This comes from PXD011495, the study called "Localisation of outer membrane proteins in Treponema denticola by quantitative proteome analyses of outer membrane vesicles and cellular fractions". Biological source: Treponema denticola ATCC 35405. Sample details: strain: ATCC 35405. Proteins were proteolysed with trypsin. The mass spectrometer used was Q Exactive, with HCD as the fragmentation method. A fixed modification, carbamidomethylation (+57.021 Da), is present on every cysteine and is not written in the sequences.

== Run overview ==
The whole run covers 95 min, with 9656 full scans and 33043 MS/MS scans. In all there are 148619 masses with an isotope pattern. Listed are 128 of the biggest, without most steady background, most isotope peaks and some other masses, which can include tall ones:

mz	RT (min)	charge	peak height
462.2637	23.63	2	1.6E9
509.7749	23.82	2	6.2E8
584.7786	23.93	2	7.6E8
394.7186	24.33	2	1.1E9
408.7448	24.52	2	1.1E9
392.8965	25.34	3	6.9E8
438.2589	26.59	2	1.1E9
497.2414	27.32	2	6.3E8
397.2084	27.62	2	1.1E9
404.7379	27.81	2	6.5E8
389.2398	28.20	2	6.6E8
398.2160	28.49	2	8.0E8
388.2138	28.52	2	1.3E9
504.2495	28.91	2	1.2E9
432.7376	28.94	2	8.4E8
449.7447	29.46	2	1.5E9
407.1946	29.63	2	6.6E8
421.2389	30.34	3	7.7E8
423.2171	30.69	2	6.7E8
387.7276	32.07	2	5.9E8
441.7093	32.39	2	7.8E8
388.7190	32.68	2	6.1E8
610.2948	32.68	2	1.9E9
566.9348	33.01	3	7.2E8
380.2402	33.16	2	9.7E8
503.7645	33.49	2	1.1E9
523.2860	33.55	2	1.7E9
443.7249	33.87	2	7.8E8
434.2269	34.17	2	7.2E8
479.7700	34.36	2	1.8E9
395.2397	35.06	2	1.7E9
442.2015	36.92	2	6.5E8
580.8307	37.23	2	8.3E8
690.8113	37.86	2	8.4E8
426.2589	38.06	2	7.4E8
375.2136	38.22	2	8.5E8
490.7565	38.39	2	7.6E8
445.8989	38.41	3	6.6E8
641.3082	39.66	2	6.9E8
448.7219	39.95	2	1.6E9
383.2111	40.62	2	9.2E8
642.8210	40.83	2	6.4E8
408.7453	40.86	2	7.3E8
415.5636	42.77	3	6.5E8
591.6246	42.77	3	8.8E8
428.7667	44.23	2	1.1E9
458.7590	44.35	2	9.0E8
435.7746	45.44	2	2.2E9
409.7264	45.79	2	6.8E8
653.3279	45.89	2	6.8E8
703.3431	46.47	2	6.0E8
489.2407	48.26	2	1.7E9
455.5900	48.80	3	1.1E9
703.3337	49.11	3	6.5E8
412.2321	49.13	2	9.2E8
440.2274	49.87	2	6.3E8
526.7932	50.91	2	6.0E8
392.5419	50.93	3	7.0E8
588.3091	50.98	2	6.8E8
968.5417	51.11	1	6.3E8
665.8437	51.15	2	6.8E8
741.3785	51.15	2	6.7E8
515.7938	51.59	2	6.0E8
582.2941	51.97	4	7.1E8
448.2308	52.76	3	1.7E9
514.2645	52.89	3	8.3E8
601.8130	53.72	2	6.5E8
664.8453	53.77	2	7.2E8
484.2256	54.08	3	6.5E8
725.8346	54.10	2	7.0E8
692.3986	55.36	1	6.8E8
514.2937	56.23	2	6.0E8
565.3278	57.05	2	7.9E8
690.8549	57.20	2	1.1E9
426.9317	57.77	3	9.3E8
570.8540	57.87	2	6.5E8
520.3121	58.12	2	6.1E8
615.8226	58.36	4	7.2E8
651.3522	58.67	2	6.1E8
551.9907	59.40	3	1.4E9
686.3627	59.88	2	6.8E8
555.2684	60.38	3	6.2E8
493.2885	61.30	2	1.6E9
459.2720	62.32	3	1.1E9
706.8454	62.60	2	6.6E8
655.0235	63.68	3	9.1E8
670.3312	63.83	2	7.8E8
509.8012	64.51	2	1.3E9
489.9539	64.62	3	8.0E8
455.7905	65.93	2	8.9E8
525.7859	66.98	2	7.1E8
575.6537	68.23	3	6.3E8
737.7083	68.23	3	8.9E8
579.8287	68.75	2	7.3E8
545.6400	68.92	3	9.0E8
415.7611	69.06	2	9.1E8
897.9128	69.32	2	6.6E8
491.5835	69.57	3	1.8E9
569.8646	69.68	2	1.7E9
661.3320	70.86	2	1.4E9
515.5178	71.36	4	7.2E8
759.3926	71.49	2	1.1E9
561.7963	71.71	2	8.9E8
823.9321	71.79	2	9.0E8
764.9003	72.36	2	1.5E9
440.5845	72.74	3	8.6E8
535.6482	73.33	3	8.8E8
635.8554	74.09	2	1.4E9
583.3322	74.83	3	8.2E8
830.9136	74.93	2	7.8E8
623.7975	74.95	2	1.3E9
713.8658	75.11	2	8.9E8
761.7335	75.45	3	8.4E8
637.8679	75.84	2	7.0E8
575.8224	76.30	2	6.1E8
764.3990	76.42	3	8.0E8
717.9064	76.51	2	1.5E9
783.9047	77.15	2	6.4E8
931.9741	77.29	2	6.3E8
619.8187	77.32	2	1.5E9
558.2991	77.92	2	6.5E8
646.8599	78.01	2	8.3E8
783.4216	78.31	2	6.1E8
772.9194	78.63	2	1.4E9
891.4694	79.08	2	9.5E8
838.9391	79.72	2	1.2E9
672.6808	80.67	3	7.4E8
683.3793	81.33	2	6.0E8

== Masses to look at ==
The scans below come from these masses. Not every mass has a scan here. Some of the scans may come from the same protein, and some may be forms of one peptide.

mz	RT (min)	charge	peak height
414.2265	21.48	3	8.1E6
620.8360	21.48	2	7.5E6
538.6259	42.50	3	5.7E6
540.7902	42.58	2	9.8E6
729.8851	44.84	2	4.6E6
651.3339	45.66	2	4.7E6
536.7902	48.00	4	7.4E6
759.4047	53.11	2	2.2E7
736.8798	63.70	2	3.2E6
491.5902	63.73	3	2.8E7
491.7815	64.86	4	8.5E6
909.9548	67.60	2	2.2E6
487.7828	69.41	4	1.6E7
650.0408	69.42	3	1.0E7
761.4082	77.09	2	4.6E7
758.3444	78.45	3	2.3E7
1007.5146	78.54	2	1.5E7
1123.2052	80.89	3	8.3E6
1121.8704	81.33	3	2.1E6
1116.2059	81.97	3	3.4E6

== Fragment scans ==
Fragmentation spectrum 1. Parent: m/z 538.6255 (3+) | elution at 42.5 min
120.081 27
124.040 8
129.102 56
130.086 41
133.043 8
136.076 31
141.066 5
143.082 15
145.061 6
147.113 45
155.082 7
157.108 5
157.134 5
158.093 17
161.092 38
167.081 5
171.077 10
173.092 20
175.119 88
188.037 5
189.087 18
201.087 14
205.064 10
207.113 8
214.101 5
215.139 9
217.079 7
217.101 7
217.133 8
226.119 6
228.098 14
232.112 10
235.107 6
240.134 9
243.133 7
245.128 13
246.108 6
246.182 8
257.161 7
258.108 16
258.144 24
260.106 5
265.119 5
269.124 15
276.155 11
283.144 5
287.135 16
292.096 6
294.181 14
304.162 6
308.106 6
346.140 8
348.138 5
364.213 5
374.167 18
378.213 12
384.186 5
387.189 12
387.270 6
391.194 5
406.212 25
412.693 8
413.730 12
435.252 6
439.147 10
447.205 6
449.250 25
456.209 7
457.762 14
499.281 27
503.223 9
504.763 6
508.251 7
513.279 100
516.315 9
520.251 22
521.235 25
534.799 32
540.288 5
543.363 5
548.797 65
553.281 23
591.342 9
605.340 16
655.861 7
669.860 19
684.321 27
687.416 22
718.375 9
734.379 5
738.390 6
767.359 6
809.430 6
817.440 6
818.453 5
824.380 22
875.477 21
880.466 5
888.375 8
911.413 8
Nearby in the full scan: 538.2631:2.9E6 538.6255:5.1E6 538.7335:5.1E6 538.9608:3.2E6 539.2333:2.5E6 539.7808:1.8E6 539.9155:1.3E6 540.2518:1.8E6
ID: RRLEAEAAQALEEK
How sure: 0.99
Ions assigned:
129.102 y1-H2O
130.086 y1-NH3
147.113 y1
157.108 b2²⁺
258.144 y2-H2O
276.155 y2
378.213 b6²⁺
387.189 y3-H2O
413.730 b7²⁺
449.250 b8²⁺
504.763 b9-NH3²⁺
513.279 b9²⁺
540.288 b10-NH3²⁺
548.797 b10²⁺
605.340 b11²⁺
669.860 b12²⁺
734.379 b13²⁺
738.390 b6-NH3
809.430 b7-NH3
880.466 b8-NH3

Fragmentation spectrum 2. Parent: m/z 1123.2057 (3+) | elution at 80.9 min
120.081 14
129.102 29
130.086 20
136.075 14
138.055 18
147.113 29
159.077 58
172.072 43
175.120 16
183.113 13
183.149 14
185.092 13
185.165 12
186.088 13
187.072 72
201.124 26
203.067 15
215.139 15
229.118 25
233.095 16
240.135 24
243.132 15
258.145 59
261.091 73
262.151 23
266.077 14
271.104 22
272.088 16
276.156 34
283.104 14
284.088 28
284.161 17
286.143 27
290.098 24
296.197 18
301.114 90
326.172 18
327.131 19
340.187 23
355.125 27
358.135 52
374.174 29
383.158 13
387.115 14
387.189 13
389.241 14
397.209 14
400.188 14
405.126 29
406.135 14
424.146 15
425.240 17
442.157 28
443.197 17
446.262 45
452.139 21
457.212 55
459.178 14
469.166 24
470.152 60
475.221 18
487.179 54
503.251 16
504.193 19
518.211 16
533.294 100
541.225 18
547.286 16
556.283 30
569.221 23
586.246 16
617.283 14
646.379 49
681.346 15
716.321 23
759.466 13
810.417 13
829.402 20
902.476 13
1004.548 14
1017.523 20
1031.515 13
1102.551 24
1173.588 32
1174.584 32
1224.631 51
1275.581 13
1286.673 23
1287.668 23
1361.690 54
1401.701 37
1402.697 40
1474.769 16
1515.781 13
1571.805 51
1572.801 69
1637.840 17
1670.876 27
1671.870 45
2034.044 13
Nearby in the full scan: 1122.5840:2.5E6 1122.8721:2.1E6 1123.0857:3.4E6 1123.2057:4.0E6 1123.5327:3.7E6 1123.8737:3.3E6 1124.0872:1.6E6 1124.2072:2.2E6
ID: unknown

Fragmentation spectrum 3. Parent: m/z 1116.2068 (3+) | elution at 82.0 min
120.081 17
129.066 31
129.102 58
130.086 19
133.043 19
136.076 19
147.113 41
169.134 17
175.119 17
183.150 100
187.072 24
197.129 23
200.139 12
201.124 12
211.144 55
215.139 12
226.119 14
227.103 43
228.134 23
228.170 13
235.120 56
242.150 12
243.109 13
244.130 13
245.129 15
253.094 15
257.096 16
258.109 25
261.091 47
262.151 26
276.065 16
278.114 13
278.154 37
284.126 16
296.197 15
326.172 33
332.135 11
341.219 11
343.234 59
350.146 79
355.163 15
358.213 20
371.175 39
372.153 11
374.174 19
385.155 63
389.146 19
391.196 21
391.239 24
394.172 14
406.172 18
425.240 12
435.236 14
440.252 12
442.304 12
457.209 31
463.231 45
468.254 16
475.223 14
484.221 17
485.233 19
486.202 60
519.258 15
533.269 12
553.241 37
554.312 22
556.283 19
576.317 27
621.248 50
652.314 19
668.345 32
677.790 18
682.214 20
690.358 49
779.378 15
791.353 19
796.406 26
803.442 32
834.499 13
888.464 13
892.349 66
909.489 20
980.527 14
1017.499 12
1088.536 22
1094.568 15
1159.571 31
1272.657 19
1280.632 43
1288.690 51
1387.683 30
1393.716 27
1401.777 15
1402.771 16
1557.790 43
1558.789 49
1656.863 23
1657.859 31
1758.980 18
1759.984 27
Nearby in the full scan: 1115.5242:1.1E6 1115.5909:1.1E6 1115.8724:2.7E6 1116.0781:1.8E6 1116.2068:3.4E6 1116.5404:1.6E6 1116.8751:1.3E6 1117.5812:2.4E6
ID: AGEPLCDGSFDPHDILNILGENALQNYLMK isolated at M+2
How sure: 0.90
Ions assigned:
120.081 F immonium
129.066 b2
129.102 y1-H2O
130.086 y1-NH3
133.043 C(cam) immonium
136.076 Y immonium
147.113 y1
258.109 b3
278.154 y2
355.163 b4
391.239 y3
668.345 y5
779.378 y6-NH3
796.406 y6
909.489 y7
980.527 y8
1094.568 y9
1280.632 y11
1393.716 y12

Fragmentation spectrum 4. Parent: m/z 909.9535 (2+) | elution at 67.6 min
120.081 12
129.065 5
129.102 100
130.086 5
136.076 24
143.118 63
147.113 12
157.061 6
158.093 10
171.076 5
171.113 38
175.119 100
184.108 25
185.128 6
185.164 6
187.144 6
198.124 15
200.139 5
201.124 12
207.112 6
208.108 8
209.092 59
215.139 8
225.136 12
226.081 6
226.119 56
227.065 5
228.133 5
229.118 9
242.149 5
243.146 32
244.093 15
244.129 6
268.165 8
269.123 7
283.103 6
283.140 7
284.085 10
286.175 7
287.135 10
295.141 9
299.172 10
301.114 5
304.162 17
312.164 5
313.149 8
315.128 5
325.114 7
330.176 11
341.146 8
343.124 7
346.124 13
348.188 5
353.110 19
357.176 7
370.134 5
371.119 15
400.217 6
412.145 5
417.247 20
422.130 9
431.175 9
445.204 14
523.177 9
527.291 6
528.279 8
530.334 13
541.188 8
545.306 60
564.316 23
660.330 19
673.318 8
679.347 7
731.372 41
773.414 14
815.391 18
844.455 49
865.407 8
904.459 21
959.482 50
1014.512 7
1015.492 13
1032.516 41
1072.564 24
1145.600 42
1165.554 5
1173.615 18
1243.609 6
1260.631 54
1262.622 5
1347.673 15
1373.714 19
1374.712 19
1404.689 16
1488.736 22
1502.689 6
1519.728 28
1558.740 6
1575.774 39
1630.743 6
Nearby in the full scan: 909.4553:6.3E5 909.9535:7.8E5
ID: NKSDLDIQMNEILER isolated at M+1
How sure: 0.90
Ions assigned:
158.093 y1-NH3
175.119 y1
225.136 b2-H2O
226.119 b2-NH3
243.146 b2
287.135 y2-NH3
304.162 y2
312.164 b3-H2O
313.149 b3-NH3
330.176 b3
357.176 internal-DIQ
400.217 y3-NH3
417.247 y3
431.175 internal-SDLD
445.204 b4
530.334 y4
673.318 b6
773.414 y6
904.459 y7
1014.512 y8-H2O
1015.492 y8-NH3
1032.516 y8
1145.600 y9
1243.609 y10-NH3
1260.631 y10
1373.714 y11
1374.712 y11 iso1
1488.736 y12
1558.740 y13-NH3
1575.774 y13

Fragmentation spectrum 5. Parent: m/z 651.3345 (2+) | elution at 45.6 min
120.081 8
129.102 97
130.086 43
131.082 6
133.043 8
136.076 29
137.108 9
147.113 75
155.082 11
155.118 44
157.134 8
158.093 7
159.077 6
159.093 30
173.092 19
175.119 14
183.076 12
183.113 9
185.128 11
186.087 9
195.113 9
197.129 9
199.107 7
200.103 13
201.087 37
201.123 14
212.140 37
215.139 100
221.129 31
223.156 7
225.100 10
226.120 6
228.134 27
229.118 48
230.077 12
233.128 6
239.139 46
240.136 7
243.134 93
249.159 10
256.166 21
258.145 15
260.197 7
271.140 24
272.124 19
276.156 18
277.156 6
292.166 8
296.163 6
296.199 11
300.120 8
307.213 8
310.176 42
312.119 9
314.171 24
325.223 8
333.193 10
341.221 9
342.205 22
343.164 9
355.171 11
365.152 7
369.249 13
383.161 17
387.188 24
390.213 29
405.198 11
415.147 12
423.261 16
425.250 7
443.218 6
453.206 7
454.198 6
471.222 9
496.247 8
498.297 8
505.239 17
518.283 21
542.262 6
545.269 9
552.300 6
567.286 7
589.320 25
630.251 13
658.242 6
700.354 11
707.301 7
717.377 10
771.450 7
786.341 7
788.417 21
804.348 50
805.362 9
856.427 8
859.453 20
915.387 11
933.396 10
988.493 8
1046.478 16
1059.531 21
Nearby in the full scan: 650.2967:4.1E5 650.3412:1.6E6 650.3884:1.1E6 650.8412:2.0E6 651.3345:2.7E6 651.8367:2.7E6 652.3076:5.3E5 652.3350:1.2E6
ID: LEAEAAQALEEK
How sure: 0.99
Ions assigned:
129.102 y1-H2O
130.086 y1-NH3
147.113 y1
215.139 a2
243.134 b2
258.145 y2-H2O
271.140 internal-AAQ
272.124 internal-AEA
276.156 y2
296.163 b3-H2O
314.171 b3
343.164 internal-AEAA
387.188 y3-H2O
405.198 y3
443.218 b4
518.283 y4
589.320 y5
700.354 y6-NH3
717.377 y6
788.417 y7
859.453 y8
988.493 y9
1059.531 y10

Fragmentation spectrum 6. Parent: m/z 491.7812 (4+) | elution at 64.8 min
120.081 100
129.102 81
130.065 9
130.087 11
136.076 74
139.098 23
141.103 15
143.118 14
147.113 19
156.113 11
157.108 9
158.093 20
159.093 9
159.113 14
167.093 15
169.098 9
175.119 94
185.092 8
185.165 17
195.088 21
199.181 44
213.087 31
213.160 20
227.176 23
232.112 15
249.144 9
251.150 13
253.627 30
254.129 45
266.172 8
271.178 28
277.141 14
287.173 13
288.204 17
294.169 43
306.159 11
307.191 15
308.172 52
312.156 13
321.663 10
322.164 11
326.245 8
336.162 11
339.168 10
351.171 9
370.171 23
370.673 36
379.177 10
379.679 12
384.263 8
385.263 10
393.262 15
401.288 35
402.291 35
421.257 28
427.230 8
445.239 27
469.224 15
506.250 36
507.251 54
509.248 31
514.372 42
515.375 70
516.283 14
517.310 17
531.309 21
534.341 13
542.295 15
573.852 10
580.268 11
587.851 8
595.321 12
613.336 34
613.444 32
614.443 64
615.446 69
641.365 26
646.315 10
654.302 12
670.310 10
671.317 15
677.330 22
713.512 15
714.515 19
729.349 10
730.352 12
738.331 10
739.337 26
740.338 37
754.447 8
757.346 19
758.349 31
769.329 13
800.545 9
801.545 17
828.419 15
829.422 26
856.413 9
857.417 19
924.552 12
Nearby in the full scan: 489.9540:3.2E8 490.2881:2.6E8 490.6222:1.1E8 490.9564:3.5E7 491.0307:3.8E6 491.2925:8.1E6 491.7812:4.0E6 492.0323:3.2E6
ID: GLKENVIIGHLIPAGTGM[+15.9949]K
How sure: 0.90
Ions assigned:
129.102 y1-H2O
130.087 y1-NH3
141.103 b3-H2O²⁺
143.118 a2
147.113 y1
287.173 y3-CH4SO
339.168 y7²⁺
351.171 y3
445.239 y5-CH4SO
531.309 b10²⁺
542.295 b5
587.851 b11²⁺
641.365 b6
677.330 y7
754.447 b7
924.552 b9

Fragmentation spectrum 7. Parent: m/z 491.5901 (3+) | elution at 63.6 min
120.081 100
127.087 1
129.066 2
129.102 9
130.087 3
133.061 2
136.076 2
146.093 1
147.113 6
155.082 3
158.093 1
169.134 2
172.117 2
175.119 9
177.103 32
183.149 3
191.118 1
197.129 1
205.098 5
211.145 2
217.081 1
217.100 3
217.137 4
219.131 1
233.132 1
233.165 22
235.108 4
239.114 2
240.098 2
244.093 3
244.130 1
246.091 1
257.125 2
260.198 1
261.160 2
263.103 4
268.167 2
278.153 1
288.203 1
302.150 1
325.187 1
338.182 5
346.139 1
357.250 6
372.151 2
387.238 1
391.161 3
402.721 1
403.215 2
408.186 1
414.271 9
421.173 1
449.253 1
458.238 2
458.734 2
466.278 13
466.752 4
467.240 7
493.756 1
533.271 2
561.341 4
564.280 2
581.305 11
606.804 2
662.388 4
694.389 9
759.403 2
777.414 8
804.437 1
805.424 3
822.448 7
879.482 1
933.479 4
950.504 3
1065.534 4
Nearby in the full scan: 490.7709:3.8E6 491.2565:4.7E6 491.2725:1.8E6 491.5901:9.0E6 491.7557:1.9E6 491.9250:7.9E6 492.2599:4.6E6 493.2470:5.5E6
ID: FIFDQQIDKYR
How sure: 0.99
Ions assigned:
120.081 F immonium
136.076 Y immonium
158.093 y1-NH3
175.119 y1
233.165 a2
235.108 internal-FD-CO
244.093 internal-DQ
244.130 internal-DK
257.125 internal-QQ
261.160 b2
263.103 internal-FD
338.182 y2
372.151 internal-DQQ
391.161 internal-FDQ
402.721 y6-H2O²⁺
403.215 y6-NH3²⁺
449.253 y3-NH3
466.278 y3
466.752 y7-H2O²⁺
467.240 y7-NH3²⁺
533.271 y8²⁺
564.280 y4-NH3
581.305 y4
606.804 y9²⁺
694.389 y5
804.437 y6-H2O
805.424 y6-NH3
822.448 y6
933.479 y7-NH3
950.504 y7
1065.534 y8

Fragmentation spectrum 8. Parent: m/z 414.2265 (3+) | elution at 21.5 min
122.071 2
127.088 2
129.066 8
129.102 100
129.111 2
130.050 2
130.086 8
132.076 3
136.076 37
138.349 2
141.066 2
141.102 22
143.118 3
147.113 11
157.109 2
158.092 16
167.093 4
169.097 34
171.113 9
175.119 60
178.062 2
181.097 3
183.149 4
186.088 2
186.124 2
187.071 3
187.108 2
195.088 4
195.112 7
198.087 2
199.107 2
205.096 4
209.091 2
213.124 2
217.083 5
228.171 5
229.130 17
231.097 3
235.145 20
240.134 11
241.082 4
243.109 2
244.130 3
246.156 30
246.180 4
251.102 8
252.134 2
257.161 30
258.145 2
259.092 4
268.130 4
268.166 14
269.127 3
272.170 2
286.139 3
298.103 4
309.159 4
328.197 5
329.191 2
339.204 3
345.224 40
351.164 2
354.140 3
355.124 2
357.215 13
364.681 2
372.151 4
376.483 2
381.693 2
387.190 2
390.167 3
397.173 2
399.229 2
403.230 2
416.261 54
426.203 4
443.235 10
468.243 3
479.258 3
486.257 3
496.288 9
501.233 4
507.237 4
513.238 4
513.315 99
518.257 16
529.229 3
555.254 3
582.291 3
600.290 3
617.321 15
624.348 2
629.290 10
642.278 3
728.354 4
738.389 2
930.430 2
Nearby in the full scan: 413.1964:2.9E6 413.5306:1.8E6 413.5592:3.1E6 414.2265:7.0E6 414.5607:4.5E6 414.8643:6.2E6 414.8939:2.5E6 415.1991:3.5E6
ID: VKEEGGQPAVAR
How sure: 0.98
Ions assigned:
141.102 internal-PA-CO
143.118 internal-AV-CO
157.109 y1-H2O
158.092 y1-NH3
169.097 internal-PA
171.113 internal-AV
175.119 y1
186.088 internal-GQ
187.071 internal-EG
228.171 b2
229.130 y2-NH3
231.097 internal-EE-CO
240.134 internal-KE-H2O
241.082 internal-EE-H2O
243.109 internal-GGQ
246.156 y2
257.161 y5²⁺
258.145 internal-KE
259.092 internal-EE
268.166 internal-PAV
328.197 y3-NH3
339.204 b3-H2O
345.224 y3
357.215 b3
364.681 b7²⁺
372.151 internal-EGGQ
387.190 internal-KEE
416.261 y4
468.243 b4-H2O
486.257 b4
496.288 y5-NH3
513.315 y5
582.291 b6-H2O
624.348 y6-NH3
728.354 b7
738.389 y8-NH3

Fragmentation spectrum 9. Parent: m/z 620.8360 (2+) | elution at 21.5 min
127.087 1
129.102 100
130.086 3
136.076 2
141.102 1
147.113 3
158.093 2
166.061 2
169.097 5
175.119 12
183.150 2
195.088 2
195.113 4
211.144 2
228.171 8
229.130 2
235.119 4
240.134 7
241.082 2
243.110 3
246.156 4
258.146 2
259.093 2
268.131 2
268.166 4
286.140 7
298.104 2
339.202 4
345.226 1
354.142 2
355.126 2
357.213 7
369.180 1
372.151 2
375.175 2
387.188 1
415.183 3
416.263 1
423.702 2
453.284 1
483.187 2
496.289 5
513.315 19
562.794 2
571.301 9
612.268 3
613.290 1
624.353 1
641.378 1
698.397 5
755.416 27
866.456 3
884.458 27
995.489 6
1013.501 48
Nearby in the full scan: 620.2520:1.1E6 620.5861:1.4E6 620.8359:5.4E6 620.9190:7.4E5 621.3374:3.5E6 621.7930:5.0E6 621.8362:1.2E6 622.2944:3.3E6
Same neutral mass as scan 8, at another charge and at about the same time. Recurring here: that scan's b2, b3, y1, y2, y3, y4 and y5.
ID: VKEEGGQPAVAR
How sure: 0.99
Ions assigned:
141.102 internal-PA-CO
158.093 y1-NH3
169.097 internal-PA
175.119 y1
211.144 b2-NH3
228.171 b2
229.130 y2-NH3
240.134 internal-KE-H2O
241.082 internal-EE-H2O
243.110 internal-GGQ
246.156 y2
258.146 internal-KE
259.093 internal-EE
268.166 internal-PAV
339.202 b3-H2O
345.226 y3
357.213 b3
369.180 internal-KEE-H2O
372.151 internal-EGGQ
387.188 internal-KEE
416.263 y4
496.289 y5-NH3
513.315 y5
562.794 y11-NH3²⁺
571.301 y11²⁺
624.353 y6-NH3
641.378 y6
698.397 y7
755.416 y8
866.456 y9-H2O
884.458 y9
995.489 y10-H2O
1013.501 y10

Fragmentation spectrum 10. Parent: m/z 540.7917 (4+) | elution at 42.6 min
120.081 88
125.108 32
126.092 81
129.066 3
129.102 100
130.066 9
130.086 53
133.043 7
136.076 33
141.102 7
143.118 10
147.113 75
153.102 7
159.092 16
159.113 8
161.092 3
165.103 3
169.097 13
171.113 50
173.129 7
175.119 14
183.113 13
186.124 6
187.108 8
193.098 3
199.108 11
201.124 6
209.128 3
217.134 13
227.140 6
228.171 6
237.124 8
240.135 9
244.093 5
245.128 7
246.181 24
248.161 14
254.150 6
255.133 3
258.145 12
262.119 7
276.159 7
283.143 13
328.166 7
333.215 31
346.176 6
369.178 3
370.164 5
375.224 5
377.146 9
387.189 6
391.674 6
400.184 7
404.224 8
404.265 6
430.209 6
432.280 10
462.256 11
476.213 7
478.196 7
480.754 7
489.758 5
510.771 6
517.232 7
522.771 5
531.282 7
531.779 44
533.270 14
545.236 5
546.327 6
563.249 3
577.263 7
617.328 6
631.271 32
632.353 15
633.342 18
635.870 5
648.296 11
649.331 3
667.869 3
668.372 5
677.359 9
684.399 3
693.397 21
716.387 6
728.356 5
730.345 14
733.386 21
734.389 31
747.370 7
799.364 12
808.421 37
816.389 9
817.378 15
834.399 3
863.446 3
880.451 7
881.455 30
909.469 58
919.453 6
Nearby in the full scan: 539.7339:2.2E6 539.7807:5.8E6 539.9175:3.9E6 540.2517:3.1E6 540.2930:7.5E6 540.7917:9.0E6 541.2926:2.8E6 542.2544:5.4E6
ID: VKEEGGQPAVARPM[+15.9949]FQGITK isolated at M+1
How sure: 0.80
Ions assigned:
120.081 F immonium
129.102 y1-H2O
130.086 y1-NH3
147.113 y1
201.124 y4-NH3²⁺
228.171 b2
244.093 internal-EGG
248.161 y2
283.143 internal-GQP
369.178 internal-KEE-H2O
387.189 internal-KEE
546.327 y5
632.353 y11²⁺
635.870 y12-CH4SO²⁺
667.869 y12²⁺
668.372 y12²⁺ iso1
684.399 y13-CH4SO²⁺
693.397 y6
716.387 y13²⁺
728.356 b7

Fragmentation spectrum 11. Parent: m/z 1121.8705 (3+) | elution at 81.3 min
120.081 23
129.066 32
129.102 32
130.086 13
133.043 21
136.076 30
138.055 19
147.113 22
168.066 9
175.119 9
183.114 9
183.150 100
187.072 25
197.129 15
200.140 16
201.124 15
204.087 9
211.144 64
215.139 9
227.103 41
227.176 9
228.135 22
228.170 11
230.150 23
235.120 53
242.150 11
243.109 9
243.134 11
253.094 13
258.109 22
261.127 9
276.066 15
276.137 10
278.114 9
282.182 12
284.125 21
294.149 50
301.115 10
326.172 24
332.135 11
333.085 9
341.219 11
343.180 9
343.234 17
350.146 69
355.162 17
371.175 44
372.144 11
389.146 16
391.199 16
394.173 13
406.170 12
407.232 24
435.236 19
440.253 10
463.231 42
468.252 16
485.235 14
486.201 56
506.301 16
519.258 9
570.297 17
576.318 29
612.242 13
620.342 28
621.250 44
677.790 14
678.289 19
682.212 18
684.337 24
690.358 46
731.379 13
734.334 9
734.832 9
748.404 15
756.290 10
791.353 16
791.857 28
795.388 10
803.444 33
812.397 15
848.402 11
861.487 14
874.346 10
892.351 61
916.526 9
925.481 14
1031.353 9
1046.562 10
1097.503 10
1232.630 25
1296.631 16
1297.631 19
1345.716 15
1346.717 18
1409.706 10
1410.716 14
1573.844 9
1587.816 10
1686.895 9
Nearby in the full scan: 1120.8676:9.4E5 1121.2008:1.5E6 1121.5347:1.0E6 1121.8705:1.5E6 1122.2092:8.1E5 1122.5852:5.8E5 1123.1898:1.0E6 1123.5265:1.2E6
ID: AGEPLCDGSFDPHDILNILGENALQNYLM[+15.9949]K isolated at M+3
How sure: 0.80
Alternatives: AGEPLCDGSFDPHDILN[+0.9840]ILGENALQNYLM[+15.9949]K isolated at M+2 (0.10)
Ions assigned, taking the likeliest candidate:
120.081 F immonium
129.066 b2
129.102 y1-H2O
130.086 y1-NH3
133.043 C(cam) immonium
136.076 Y immonium
147.113 y1
230.150 y2-CH4SO
258.109 b3
276.137 y2-H2O
294.149 y2
343.234 y3-CH4SO
355.162 b4
407.232 y3
440.253 a5
468.252 b5
506.301 y4-CH4SO
570.297 y4
620.342 y5-CH4SO
684.337 y5
748.404 y6-CH4SO
812.397 y6
861.487 y7-CH4SO
925.481 y7
1046.562 y9-CH4SO
1232.630 y11-CH4SO
1296.631 y11
1297.631 y11 iso1
1345.716 y12-CH4SO
1346.717 y12-CH4SO iso1
1409.706 y12
1410.716 y12 iso1

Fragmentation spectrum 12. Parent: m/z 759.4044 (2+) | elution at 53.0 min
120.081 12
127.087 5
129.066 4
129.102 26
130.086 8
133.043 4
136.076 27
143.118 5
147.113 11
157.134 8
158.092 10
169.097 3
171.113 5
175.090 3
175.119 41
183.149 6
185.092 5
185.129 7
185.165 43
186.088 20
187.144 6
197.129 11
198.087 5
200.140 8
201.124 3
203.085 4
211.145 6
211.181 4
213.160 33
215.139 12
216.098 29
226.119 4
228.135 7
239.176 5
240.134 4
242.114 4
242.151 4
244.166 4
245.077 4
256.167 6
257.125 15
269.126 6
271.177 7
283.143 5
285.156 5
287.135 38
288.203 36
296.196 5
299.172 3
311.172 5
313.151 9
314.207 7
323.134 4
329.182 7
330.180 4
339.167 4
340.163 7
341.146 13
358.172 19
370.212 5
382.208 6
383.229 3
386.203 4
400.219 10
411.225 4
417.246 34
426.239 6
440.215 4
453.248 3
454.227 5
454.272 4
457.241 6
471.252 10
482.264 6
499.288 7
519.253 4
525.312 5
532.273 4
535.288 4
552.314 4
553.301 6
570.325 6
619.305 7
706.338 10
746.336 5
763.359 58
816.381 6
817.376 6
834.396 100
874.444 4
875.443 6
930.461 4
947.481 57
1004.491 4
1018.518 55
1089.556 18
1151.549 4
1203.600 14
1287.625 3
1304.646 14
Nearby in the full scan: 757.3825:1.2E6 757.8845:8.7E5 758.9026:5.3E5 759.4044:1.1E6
ID: VLTNAAIAGSSDELR isolated at M+1
How sure: 0.99
Ions assigned:
129.066 internal-AG
157.134 internal-AI-CO
158.092 y1-NH3
175.119 y1
185.129 internal-AI
185.165 a2
186.088 internal-NA
187.144 internal-LT-CO
197.129 internal-LT-H2O
198.087 internal-TN-H2O
213.160 b2
215.139 internal-LT
216.098 internal-TN
242.151 internal-IAG
245.077 internal-DE
256.167 internal-AAI
257.125 internal-NAA
269.126 internal-TNA-H2O
271.177 y2-NH3
287.135 internal-TNA
288.203 y2
296.196 b3-H2O
311.172 internal-LTN-H2O
314.207 b3
329.182 internal-LTN
358.172 internal-TNAA
400.219 y3-NH3
411.225 b4-NH3
417.246 y3
482.264 b5-NH3
499.288 b5
532.273 y4
552.314 b6-H2O
553.301 b6-NH3
570.325 b6
619.305 y5
706.338 y6
746.336 y7-NH3
763.359 y7
816.381 y8-H2O
817.376 y8-NH3
834.396 y8
930.461 y9-NH3
947.481 y9
1018.518 y10
1089.556 y11
1203.600 y12
1287.625 y13-NH3
1304.646 y13

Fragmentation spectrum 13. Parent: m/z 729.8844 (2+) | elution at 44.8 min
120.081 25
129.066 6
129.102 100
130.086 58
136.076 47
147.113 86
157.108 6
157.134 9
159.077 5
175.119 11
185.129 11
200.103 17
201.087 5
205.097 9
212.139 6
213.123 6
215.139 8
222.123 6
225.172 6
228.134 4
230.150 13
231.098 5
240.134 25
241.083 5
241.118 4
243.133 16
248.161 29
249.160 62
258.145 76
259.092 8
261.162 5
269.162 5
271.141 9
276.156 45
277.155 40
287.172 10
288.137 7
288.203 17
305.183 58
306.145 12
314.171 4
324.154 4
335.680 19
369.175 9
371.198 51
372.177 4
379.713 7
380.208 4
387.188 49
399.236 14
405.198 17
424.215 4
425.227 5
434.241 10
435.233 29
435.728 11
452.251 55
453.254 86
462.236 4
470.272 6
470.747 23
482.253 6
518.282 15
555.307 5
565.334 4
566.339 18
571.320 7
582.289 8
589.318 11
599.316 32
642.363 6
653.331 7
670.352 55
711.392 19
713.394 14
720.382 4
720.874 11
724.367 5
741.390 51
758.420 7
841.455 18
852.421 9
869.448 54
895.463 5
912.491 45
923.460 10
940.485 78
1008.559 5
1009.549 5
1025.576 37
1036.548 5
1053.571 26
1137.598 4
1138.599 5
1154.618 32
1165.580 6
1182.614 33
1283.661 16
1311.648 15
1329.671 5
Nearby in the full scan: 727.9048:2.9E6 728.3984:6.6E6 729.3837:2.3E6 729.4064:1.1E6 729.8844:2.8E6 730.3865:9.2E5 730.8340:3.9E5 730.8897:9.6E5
ID: RLEAEAAQALEEK isolated at M+1
How sure: 0.99
Ions assigned:
129.102 y1-H2O
130.086 y1-NH3
147.113 y1
157.134 internal-AL-CO
185.129 internal-AL
200.103 internal-AQ
201.087 internal-EA
215.139 internal-LE-CO
231.098 internal-EE-CO
241.083 internal-EE-H2O
243.133 internal-LE
258.145 y2-H2O
259.092 internal-EE
271.141 internal-AAQ
276.156 y2
314.171 internal-LEA
335.680 b6²⁺
371.198 b7²⁺
372.177 internal-LEE
387.188 y3-H2O
399.236 b3
405.198 y3
435.233 b8²⁺
462.236 b9-NH3²⁺
470.272 b4
470.747 b9²⁺
518.282 y4
571.320 a5
582.289 b5-NH3
589.318 y5
599.316 b5
653.331 b6-NH3
670.352 b6
713.394 a7
720.382 p-H2O²⁺
720.874 p-NH3²⁺
724.367 b7-NH3
741.390 b7
841.455 a8
852.421 b8-NH3
869.448 b8
912.491 a9
923.460 b9-NH3
940.485 b9
1025.576 a10
1036.548 b10-NH3
1053.571 b10
1154.618 a11
1165.580 b11-NH3
1182.614 b11
1283.661 y12-H2O
1311.648 b12

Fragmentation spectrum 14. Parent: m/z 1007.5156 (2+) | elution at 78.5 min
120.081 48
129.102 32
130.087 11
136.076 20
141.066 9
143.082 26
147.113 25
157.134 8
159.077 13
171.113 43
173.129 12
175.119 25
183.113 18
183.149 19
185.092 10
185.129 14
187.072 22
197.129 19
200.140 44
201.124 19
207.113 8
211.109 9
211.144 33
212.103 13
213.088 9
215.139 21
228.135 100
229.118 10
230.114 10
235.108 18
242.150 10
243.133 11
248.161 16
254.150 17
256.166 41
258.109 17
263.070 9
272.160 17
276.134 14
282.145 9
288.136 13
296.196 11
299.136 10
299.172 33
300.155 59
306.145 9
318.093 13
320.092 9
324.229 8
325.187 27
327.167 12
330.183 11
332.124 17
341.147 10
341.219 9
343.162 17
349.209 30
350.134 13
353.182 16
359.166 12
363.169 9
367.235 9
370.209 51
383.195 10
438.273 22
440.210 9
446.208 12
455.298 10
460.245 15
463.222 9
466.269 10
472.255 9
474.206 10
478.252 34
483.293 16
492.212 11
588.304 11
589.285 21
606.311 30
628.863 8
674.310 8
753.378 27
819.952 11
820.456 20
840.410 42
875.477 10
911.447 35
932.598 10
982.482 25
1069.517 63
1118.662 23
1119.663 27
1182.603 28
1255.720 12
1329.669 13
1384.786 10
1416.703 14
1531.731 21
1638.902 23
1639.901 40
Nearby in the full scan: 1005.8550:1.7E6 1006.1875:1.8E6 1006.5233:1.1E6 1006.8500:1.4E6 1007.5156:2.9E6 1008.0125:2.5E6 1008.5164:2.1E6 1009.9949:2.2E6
ID: AALNIDSFISAASFQETTK
How sure: 0.99
Ions assigned:
120.081 F immonium
129.102 y1-H2O
130.087 y1-NH3
143.082 b2
147.113 y1
212.103 internal-SAA-H2O
230.114 internal-SAA
248.161 y2
254.150 internal-ISA-H2O
256.166 b3
272.160 internal-ISA
288.136 internal-ASF-H2O
299.172 internal-ALN
306.145 internal-ASF
332.124 internal-DSF-H2O
341.219 internal-LNI
343.162 internal-NID
349.209 y3
350.134 internal-DSF
353.182 b4-NH3
363.169 internal-SFQ
370.209 b4
455.298 a5
460.245 y4-H2O
463.222 internal-IDSF
466.269 b5-NH3
478.252 y4
483.293 b5
492.212 internal-SFQE
588.304 y5-H2O
589.285 y5-NH3
606.311 y5
753.378 y6
840.410 y7
911.447 y8
982.482 y9
1069.517 y10
1182.603 y11
1329.669 y12
1416.703 y13
1531.731 y14

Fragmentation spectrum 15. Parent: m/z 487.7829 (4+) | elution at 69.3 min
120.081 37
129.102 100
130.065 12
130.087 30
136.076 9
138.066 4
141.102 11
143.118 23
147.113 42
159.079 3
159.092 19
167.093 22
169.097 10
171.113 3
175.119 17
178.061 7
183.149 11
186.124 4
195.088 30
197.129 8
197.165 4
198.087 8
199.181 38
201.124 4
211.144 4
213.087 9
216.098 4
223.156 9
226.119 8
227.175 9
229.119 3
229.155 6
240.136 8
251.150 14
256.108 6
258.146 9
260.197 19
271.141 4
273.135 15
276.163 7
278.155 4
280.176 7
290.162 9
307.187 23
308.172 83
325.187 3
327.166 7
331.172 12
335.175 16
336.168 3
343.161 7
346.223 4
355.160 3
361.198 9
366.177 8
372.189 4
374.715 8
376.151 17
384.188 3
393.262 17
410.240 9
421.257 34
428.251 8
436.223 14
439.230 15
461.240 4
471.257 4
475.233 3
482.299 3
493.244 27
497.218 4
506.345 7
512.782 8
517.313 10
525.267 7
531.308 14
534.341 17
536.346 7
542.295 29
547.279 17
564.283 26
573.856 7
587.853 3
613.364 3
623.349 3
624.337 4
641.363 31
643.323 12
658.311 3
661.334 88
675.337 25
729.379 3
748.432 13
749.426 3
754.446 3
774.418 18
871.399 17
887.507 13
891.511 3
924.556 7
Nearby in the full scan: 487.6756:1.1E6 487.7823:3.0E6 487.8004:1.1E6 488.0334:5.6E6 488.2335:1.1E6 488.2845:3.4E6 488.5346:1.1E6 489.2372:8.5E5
Relative to scan 6, the neutral mass is about 15.99 Da lighter. The peaks in common include that scan's b5, b6, b7, b9, b10²⁺, b11²⁺ and y1. Moved by the same mass, divided by the ion's charge: that scan's y3 to 335.175, y7 to 661.334, y7²⁺ to 331.172.
ID: GLKENVIIGHLIPAGTGMK
How sure: 0.99
Ions assigned:
129.102 y1-H2O
130.087 y1-NH3
141.102 b3-H2O²⁺
143.118 a2
147.113 y1
171.113 b2
198.087 internal-GTG-H2O
216.098 internal-GTG
226.119 internal-PAG
278.155 y2
308.172 internal-IGH
327.166 internal-PAGT
331.172 y7²⁺
335.175 y3
343.161 internal-ENV
361.198 y11³⁺
372.189 internal-KEN
384.188 internal-PAGTG
410.240 b4-H2O
421.257 internal-IIGH
428.251 b4
436.223 y4
471.257 internal-KENV
475.233 y5-H2O
493.244 y5
512.782 y10²⁺
525.267 b5-NH3
531.308 b10²⁺
542.295 b5
564.283 y6
587.853 b11²⁺
613.364 a6
623.349 b6-H2O
624.337 b6-NH3
641.363 b6
643.323 y7-H2O
661.334 y7
748.432 b15-NH3²⁺
754.446 b7
774.418 y8
887.507 y9
924.556 b9

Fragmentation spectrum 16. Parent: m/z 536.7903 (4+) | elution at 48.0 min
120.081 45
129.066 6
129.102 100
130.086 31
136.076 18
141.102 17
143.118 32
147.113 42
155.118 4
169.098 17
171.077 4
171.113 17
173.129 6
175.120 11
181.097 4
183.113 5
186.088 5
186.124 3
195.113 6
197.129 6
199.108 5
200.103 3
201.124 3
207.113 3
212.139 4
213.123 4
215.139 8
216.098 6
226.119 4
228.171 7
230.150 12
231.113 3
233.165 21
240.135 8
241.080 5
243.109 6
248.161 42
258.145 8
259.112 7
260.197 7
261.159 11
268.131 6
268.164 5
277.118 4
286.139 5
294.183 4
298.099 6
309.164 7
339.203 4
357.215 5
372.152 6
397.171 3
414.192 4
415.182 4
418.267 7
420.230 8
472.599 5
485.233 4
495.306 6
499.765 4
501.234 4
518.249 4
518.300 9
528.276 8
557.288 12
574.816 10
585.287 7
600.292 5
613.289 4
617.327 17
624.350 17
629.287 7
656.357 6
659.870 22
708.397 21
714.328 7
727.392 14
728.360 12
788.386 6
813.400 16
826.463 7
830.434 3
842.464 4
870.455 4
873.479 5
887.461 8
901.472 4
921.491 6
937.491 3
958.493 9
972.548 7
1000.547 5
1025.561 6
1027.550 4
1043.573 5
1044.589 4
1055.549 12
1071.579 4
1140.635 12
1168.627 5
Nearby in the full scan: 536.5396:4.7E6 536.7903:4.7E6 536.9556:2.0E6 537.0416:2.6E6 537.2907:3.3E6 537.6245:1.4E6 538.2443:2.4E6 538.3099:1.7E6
ID: VKEEGGQPAVARPMFQGITK isolated at M+1
How sure: 0.99
Ions assigned:
120.081 F immonium
129.102 y1-H2O
130.086 y1-NH3
147.113 y1
201.124 y4-NH3²⁺
228.171 b2
230.150 y2-H2O
243.109 internal-GGQ
248.161 y2
268.164 internal-PAV
339.203 b3-H2O
357.215 b3
372.152 internal-EGGQ
418.267 y4
472.599 y13³⁺
495.306 internal-PAVAR
574.816 y10²⁺
624.350 y11²⁺
659.870 y12²⁺
708.397 y13²⁺
728.360 b7
921.491 y8
958.493 y18²⁺

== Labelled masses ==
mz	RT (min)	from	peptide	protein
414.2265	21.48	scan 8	VKEEGGQPAVAR	rpoC
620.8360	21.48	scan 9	VKEEGGQPAVAR	rpoC
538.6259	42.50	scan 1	RRLEAEAAQALEEK	rpoC
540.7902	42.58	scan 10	VKEEGGQPAVARPM[+15.9949]FQGITK isolated at M+1 (uncertain)	rpoC, if the peptide is right
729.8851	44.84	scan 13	RLEAEAAQALEEK isolated at M+1	rpoC
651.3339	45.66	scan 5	LEAEAAQALEEK	rpoC
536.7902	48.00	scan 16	VKEEGGQPAVARPMFQGITK isolated at M+1	rpoC
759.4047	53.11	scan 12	VLTNAAIAGSSDELR isolated at M+1	rpoC
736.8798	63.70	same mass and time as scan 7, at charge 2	FIFDQQIDKYR	rpoC
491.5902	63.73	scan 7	FIFDQQIDKYR	rpoC
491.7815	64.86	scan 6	GLKENVIIGHLIPAGTGM[+15.9949]K	rpoC
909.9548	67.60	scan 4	NKSDLDIQMNEILER isolated at M+1	rpoC
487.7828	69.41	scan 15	GLKENVIIGHLIPAGTGMK	rpoC
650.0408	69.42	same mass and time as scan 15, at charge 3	GLKENVIIGHLIPAGTGMK	rpoC
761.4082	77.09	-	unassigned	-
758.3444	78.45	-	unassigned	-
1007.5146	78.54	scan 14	AALNIDSFISAASFQETTK	rpoC
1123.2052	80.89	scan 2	unassigned	-
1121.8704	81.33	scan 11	AGEPLCDGSFDPHDILNILGENALQNYLM[+15.9949]K isolated at M+3 (uncertain)	rpoC
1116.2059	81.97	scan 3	AGEPLCDGSFDPHDILNILGENALQNYLMK isolated at M+2	rpoC

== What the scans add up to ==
- Scans 1, 3, 4, 5, 6, 7, 8, 9, 11, 12, 13, 14, 15 and 16: 11 peptides of DNA-directed RNA polymerase subunit beta' (rpoC, Q73JJ8). These scans cover residues 1215-1244, 1283-1293, 1301-1373 and 1384-1412 of its 1424 residues. Scan 10 may belong here too.